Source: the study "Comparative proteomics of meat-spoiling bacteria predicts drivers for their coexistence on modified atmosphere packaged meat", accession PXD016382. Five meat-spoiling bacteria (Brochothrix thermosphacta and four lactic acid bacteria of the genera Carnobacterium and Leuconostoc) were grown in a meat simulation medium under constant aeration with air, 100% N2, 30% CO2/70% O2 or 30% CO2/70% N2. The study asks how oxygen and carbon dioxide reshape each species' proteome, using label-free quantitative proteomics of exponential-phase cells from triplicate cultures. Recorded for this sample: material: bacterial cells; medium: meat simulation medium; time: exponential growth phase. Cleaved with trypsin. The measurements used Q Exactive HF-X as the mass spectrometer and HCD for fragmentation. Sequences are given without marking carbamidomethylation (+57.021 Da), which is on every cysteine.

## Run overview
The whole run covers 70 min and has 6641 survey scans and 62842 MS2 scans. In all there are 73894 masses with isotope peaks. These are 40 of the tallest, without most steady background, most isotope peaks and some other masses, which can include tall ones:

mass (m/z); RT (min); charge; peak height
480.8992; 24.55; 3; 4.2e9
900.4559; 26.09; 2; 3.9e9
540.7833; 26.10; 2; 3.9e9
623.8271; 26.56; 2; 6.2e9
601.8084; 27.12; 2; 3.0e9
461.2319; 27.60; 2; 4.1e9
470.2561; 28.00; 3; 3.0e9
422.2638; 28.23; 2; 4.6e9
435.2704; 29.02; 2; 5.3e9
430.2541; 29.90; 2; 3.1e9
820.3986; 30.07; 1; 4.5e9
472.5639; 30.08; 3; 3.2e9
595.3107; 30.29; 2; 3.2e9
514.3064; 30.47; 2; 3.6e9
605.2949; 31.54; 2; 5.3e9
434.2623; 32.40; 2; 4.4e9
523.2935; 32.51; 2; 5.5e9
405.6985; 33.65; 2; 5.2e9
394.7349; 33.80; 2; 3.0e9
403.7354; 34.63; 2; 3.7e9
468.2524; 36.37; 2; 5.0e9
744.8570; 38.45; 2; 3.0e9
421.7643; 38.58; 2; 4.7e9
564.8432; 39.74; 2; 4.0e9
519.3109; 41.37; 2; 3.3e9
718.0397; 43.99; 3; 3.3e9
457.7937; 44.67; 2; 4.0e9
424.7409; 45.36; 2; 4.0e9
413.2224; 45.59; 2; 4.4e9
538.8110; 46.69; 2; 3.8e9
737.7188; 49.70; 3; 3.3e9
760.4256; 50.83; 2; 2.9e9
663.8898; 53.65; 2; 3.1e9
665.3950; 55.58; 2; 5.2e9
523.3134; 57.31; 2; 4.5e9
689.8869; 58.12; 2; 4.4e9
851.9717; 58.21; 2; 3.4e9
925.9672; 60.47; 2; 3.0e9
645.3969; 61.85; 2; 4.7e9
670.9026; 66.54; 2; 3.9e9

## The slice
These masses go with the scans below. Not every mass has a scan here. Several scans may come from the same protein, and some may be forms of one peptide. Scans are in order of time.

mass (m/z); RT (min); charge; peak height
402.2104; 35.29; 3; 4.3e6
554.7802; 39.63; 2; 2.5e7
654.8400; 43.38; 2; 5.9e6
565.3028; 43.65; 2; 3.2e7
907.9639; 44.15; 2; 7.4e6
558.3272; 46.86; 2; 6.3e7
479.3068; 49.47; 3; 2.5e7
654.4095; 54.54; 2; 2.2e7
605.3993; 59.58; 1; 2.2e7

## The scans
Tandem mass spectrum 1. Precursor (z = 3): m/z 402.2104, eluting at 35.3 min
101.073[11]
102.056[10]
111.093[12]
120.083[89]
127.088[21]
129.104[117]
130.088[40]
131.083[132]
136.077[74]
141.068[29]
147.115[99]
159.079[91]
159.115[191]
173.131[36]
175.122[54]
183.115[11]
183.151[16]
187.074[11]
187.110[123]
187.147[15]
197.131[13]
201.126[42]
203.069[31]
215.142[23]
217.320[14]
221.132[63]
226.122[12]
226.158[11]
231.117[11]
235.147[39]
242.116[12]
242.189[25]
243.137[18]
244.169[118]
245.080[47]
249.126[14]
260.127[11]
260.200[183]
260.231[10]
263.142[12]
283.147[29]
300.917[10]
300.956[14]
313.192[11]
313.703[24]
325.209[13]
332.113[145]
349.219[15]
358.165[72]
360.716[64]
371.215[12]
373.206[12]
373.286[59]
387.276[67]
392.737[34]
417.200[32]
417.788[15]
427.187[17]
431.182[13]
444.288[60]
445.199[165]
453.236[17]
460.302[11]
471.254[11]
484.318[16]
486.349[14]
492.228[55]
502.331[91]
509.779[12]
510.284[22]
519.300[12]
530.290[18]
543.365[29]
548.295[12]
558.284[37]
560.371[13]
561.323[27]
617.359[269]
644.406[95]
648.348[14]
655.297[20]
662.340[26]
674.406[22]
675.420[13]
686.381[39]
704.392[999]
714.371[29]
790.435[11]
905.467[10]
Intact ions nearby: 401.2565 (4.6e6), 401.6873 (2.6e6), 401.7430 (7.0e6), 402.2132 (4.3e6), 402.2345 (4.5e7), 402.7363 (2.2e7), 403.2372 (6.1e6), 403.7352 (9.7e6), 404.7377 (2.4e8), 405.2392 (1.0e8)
Peak assignments:
y1: 175.122
y4: 548.295
y5: 662.340
y6: 790.435
y7: 905.467
y7^2+: 453.236
y8^2+: 509.779
b2: 187.074
y9-H2O^2+: 558.284
b5-H2O^2+: 263.142
a2: 159.079
Imm-E: 102.056
Proposed sequence: ADIDKNMLER
ID confidence: 0.90
Next best: none in contention

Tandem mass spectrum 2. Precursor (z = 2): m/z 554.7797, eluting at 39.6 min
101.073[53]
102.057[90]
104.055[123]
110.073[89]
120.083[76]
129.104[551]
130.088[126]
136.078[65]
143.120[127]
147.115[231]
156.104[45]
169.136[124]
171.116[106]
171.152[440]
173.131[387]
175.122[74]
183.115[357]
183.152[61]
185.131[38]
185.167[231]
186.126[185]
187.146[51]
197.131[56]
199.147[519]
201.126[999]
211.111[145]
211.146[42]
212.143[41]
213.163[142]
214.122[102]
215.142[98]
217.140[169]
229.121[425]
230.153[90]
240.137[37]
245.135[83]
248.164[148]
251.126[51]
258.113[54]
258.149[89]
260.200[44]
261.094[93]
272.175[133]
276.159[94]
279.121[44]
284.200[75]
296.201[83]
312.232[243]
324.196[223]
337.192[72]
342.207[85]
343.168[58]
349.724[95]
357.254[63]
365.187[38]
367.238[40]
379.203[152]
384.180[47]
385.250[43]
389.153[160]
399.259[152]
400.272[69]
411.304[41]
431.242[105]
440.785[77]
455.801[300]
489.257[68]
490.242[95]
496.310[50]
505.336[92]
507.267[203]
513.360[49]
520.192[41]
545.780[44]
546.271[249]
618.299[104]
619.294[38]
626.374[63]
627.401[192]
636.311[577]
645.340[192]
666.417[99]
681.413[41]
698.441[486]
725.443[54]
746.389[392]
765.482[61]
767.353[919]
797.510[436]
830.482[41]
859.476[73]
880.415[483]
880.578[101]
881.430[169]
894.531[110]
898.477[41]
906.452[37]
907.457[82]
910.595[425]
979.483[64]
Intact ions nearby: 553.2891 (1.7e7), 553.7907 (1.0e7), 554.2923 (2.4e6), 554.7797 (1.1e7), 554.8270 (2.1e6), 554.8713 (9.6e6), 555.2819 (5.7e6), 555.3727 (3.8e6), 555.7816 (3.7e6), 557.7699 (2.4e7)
Peak assignments:
y1: 147.115
y2: 248.164
y3: 379.203
y4: 507.267
y5: 636.311
y6: 767.353
y6^2+: 384.180
b2: 229.121
b3: 342.207
y1-H2O: 129.104
y1-NH3: 130.088
y2-H2O: 230.153
y4-H2O: 489.257
y4-NH3: 490.242
y5-H2O: 618.299
b2-H2O: 211.111
b3-H2O: 324.196
a1: 102.057
a2: 201.126
prec-H2O^2+: 545.780
prec-NH3^2+: 546.271
MEQ internal: 389.153
MEQM internal: 520.192
Imm-Q: 101.073
Imm-M: 104.055
Proposed sequence: EVIMEQMTK
ID confidence: 0.99
Next best: none in contention
Further peaks fit a co-eluting peptide: VVIVANLKPR, charge 2, m/z 554.87; its peaks: y1 175.122, b2 199.147, y2 272.175, b3 312.232, y3 400.272, b4 411.304, y4 513.360, y5 627.401, y6 698.441, y7 797.510, y8 910.595

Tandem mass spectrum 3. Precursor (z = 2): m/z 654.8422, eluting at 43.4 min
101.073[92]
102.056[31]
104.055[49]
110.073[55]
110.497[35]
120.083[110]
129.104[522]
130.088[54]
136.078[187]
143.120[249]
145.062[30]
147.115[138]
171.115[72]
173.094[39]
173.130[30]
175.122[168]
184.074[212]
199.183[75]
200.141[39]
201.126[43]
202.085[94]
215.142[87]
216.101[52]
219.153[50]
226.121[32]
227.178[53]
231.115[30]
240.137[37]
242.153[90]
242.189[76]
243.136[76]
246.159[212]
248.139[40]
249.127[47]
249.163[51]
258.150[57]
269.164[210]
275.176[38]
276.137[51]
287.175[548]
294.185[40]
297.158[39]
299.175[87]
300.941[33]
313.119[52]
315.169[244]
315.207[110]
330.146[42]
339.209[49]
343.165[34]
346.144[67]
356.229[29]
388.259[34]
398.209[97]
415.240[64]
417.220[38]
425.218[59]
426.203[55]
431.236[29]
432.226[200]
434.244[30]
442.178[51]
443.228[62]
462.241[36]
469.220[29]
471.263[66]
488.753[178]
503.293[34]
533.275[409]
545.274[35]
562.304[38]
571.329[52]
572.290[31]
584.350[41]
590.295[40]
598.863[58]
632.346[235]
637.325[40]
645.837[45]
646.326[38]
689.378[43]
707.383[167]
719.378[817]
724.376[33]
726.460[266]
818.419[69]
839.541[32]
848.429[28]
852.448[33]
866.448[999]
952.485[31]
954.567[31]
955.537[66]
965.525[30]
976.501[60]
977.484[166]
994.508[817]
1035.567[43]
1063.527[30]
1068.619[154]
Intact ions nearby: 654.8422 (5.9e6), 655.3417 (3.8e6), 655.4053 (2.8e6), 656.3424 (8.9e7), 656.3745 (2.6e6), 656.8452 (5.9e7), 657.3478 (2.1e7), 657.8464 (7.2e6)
Peak assignments:
y1: 175.122
y2: 246.159
y4: 432.226
y5: 533.275
y6: 632.346
y7: 719.378
y8: 866.448
y9: 994.508
b2: 145.062
b3: 202.085
b4: 315.169
b5: 443.228
b6: 590.295
b11: 1063.527
y8-H2O: 848.429
y9-H2O: 976.501
y9-NH3: 977.484
y9-H2O^2+: 488.753
b3-H2O: 184.074
b4-H2O: 297.158
b5-H2O: 425.218
b5-NH3: 426.203
b6-H2O: 572.290
a4: 287.175
a6: 562.304
prec-H2O^2+: 645.837
prec-NH3^2+: 646.326
GI-CO internal: 143.120
GI internal: 171.115
VT-CO internal: 173.130
VT internal: 201.126
SGI-H2O internal: 240.137
IQ internal: 242.153
SGI internal: 258.150
QF internal: 276.137
GIQ internal: 299.175
QFSV internal: 462.241
Imm-Q: 101.073
Imm-E: 102.056
Imm-F: 120.083
Proposed sequence: GSGIQFSVTGEAR
ID confidence: 0.99
Next best: none in contention
Further peaks fit a co-eluting peptide: LKNDIPQLLQK, charge 2, m/z 655.40; its peaks: y1 147.115, b2 242.189, y2 275.176, y3 388.259, b4 471.263, b5 584.350, y6 726.460, y7 839.541, y9 1068.619

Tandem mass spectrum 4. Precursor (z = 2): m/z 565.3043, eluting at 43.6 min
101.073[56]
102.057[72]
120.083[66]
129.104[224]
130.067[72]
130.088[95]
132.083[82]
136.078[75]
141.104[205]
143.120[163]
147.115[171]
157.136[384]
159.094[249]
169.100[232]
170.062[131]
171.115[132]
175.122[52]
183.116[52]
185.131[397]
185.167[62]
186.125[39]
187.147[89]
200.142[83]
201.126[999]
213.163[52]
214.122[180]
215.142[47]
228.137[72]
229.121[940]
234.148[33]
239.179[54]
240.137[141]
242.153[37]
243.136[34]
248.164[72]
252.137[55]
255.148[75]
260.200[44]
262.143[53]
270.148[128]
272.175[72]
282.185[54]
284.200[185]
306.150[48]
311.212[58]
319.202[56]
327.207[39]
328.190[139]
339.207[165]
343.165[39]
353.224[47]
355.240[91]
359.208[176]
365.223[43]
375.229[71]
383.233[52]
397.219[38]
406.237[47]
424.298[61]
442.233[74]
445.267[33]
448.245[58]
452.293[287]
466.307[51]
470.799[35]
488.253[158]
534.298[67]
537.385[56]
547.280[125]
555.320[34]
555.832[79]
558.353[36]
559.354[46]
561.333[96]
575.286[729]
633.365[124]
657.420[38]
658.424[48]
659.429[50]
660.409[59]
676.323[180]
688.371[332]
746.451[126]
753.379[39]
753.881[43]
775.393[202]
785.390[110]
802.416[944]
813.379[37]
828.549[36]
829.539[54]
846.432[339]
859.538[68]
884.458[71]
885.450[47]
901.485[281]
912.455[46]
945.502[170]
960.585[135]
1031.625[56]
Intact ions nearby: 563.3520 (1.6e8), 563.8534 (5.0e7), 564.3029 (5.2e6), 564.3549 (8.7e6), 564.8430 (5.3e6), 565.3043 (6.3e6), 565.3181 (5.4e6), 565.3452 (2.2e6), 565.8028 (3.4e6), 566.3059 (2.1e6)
Peak assignments:
y1: 175.122
y2: 272.175
y3: 359.208
y4: 488.253
y5: 575.286
y6: 688.371
y7: 802.416
y8: 901.485
b2: 229.121
b3: 328.190
b4: 442.233
b5: 555.320
y2-NH3: 255.148
y7-NH3: 785.390
y8-NH3: 884.458
a2: 201.126
LVN internal: 327.207
Imm-E: 102.057
Proposed sequence: DLVNLSESPR
ID confidence: 0.99
Next best: none in contention
Further peaks fit a co-eluting peptide: ALVAVEGDIDK, charge 2, m/z 565.32; its peaks: y1 147.115, b2 185.131, y2 262.143, b3 284.200, b4 355.240, y3 375.229, y5 547.280, y6 676.323, y7 775.393, y8 846.432, y9 945.502

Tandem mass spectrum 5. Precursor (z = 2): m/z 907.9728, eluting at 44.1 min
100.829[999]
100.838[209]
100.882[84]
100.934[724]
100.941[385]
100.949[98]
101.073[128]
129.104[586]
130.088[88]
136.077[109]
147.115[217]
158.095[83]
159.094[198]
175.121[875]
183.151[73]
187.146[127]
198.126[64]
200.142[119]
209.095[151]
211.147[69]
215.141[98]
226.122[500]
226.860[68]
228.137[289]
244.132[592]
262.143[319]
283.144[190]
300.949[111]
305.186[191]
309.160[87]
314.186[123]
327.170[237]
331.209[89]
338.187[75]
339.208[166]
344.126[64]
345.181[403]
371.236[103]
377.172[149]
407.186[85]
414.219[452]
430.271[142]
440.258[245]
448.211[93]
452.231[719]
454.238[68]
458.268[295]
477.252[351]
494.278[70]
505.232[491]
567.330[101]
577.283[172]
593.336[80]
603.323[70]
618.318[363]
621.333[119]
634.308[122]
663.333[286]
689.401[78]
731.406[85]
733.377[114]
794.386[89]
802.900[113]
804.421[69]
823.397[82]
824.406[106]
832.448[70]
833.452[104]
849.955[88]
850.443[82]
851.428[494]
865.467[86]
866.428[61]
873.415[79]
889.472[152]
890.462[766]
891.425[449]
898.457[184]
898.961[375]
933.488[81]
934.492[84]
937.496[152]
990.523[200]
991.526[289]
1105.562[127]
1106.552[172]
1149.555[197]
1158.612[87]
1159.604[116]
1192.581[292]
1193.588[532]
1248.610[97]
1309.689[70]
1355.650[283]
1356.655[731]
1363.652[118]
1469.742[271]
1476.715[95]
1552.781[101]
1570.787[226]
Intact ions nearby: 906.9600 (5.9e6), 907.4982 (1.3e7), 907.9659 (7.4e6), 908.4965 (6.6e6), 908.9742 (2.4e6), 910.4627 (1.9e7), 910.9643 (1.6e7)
Peak assignments:
y1: 147.115
y3: 305.186
y6: 689.401
y7: 804.421
y8: 933.488
y10: 1149.555
y11: 1248.610
y12: 1363.652
y13: 1476.715
y14^2+: 802.900
y15^2+: 851.428
b2: 211.147
b3: 339.208
b5: 567.330
y1-H2O: 129.104
y1-NH3: 130.088
y14-NH3^2+: 794.386
a2: 183.151
prec-H2O^2+: 898.961
Imm-Q: 101.073
y8 M+1: 934.492
Proposed sequence: LPQLDVSEEDRLDTGK
ID confidence: 0.90
Next best: none in contention

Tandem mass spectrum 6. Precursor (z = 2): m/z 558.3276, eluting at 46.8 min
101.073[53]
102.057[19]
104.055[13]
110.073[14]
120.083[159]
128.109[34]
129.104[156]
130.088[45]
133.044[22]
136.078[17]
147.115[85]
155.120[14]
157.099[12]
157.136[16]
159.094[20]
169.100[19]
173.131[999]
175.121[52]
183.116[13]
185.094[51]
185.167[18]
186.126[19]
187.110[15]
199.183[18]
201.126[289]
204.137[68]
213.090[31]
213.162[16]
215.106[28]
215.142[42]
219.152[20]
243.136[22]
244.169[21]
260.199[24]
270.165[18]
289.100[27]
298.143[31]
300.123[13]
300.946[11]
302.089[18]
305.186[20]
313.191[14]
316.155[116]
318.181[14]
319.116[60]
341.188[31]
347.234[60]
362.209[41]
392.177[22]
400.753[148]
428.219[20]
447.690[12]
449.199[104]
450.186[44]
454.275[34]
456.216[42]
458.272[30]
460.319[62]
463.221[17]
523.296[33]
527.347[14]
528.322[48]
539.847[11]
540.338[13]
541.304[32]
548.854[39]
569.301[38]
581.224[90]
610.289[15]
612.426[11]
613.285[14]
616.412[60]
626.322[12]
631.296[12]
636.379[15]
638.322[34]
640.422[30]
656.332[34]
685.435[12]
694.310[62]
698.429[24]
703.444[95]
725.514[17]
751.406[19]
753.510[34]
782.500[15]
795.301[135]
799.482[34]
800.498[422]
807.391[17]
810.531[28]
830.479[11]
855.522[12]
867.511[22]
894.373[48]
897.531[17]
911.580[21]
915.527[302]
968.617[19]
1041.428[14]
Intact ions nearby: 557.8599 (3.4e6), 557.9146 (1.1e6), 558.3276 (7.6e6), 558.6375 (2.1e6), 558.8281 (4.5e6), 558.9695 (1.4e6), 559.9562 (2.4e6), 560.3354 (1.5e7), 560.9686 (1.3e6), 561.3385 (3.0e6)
Peak assignments:
y1: 147.115
y2: 260.199
y3: 347.234
y4: 460.319
y6: 616.412
y7: 703.444
y8: 800.498
y8^2+: 400.753
y9: 915.527
y9^2+: 458.272
b2: 201.126
b3: 316.155
b7: 656.332
y1-H2O: 129.104
y1-NH3: 130.088
y7-H2O: 685.435
b2-H2O: 183.116
b3-H2O: 298.143
b7-H2O: 638.322
b8-H2O: 751.406
a2: 173.131
GV internal: 157.099
PS internal: 185.094
VL-CO internal: 185.167
VD-CO internal: 187.110
DP internal: 213.090
VL internal: 213.162
VD internal: 215.106
DPS internal: 300.123
PSGV internal: 341.188
PSGVL internal: 454.275
PSGVLS internal: 541.304
Proposed sequence: TVDPSGVLSIK
ID confidence: 0.99
Next best: none in contention
Further peaks fit a co-eluting peptide: IKPALESGALLMCDR, charge 3, m/z 558.64; its peaks: y1 175.121, y3 450.186, y4 581.224, y5 694.310, y6 807.391, b9 867.511

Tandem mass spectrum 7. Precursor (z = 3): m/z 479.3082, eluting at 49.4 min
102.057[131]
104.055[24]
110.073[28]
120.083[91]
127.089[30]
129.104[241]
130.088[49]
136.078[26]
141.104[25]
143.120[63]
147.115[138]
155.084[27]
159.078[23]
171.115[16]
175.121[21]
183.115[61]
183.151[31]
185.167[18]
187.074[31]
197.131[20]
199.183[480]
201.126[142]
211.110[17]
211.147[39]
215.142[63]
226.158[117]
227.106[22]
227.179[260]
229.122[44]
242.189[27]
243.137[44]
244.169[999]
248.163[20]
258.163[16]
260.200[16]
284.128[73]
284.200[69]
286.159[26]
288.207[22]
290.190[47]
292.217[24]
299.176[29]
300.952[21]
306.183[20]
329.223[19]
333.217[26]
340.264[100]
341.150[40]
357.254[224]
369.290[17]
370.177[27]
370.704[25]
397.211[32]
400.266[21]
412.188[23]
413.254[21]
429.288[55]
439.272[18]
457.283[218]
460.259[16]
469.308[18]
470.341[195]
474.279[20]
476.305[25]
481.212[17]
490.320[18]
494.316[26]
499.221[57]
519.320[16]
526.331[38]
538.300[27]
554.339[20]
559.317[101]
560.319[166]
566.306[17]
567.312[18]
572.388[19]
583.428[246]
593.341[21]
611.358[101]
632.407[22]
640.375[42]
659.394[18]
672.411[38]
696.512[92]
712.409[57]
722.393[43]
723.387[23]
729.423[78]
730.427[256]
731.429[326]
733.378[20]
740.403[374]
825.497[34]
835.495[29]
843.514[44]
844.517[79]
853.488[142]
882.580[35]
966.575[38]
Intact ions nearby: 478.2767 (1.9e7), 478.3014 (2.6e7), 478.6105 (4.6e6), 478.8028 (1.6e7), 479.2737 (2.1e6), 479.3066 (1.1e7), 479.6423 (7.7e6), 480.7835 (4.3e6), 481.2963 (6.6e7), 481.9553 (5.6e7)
Peak assignments:
y1: 147.115
y2: 244.169
y3: 357.254
y4: 470.341
y5: 583.428
y5^2+: 292.217
y6: 696.512
y8: 882.580
y9^2+: 490.320
b2: 242.189
b3: 329.223
b5: 457.283
b6: 554.339
b7: 611.358
b7^2+: 306.183
b8: 740.403
b8^2+: 370.704
b9: 853.488
b10: 966.575
y1-H2O: 129.104
y1-NH3: 130.088
y2-H2O: 226.158
b5-H2O: 439.272
b8-H2O: 722.393
a5: 429.288
a8: 712.409
a9: 825.497
GP-CO internal: 127.089
GP internal: 155.084
SA internal: 159.078
IS-H2O internal: 183.115
IP-CO internal: 183.151
GE internal: 187.074
II-CO internal: 199.183
IS internal: 201.126
IP internal: 211.147
EI-CO internal: 215.142
II internal: 227.179
EI internal: 243.137
PGE internal: 284.128
IIL internal: 340.264
GPGE internal: 341.150
PGEI internal: 397.211
EIIL internal: 469.308
Imm-E: 102.057
Proposed sequence: KISAGPGEIILIPK
ID confidence: 0.99
Next best: none in contention

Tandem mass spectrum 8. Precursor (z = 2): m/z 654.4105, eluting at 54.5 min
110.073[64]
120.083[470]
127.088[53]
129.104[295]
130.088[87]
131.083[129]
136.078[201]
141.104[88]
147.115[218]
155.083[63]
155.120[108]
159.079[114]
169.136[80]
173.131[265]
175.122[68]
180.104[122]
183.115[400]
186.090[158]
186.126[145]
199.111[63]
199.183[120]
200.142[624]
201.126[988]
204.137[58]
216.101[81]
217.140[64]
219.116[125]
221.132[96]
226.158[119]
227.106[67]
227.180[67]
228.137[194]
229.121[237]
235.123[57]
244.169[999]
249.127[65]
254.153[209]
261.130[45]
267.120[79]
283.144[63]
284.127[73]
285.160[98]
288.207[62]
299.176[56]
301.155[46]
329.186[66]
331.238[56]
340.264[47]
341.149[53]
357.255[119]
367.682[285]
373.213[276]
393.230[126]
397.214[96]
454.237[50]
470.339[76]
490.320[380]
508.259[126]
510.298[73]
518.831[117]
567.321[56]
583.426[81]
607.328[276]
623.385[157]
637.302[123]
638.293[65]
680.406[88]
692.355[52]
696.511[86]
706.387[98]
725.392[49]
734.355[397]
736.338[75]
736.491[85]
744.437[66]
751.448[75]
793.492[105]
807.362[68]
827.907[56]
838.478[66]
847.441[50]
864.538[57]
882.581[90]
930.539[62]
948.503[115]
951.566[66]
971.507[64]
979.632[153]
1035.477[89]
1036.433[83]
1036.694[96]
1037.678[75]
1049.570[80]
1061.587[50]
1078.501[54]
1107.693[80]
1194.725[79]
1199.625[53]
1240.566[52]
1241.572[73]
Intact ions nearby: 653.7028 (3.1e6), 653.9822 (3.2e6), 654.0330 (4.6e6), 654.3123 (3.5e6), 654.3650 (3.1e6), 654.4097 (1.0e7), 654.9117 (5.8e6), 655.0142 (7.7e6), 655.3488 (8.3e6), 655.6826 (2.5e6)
Against scan 7, the neutral mass is about 128.10 Da lighter. Recurring here: scan 7's y1, y2, y3, y4, y5, y6, y8 and y9^2+. Moved by the same mass: that scan's b3 to 201.126 (b2 here), b5 to 329.186 (b4 here), b9 to 725.392 (b8 here), b10 to 838.478 (b9 here).
Peak assignments:
y1: 147.115
y2: 244.169
y3: 357.255
y4: 470.339
y5: 583.426
y6: 696.511
y8: 882.581
y9: 979.632
y9^2+: 490.320
y10^2+: 518.831
y11: 1107.693
y12: 1194.725
b2: 201.126
b4: 329.186
b8: 725.392
b9: 838.478
b10: 951.566
y1-H2O: 129.104
y1-NH3: 130.088
y2-H2O: 226.158
b2-H2O: 183.115
b3-H2O: 254.153
a2: 173.131
SAG internal: 216.101
AGPG internal: 283.144
PGE internal: 284.127
IIL internal: 340.264
GPGE internal: 341.149
PGEI internal: 397.214
PGEII internal: 510.298
PGEIIL internal: 623.385
Proposed sequence: ISAGPGEIILIPK
ID confidence: 0.99
Next best: none in contention

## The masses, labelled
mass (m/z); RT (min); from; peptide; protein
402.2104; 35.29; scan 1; ADIDKNMLER; Cupin domain-containing protein (A0AAW9JML8)
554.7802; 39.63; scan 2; EVIMEQMTK; Cupin domain-containing protein (A0AAW9JML8)
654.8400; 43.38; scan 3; GSGIQFSVTGEAR; Cupin domain-containing protein (A0AAW9JML8)
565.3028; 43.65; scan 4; DLVNLSESPR; Cupin domain-containing protein (A0AAW9JML8)
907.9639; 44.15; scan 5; LPQLDVSEEDRLDTGK; Cupin domain-containing protein (A0AAW9JML8)
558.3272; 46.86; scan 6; TVDPSGVLSIK; Cupin domain-containing protein (A0AAW9JML8)
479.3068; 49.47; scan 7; KISAGPGEIILIPK; Cupin domain-containing protein (A0AAW9JML8)
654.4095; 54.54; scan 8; ISAGPGEIILIPK; Cupin domain-containing protein (A0AAW9JML8)
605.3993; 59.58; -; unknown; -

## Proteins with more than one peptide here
- Scans 1, 2, 3, 4, 5, 6, 7 and 8: 8 peptides of Cupin domain-containing protein (RAK27_04110, A0AAW9JML8). These scans cover residues 2-11, 15-23, 30-56, 65-74 and 112-138 of its 151 residues.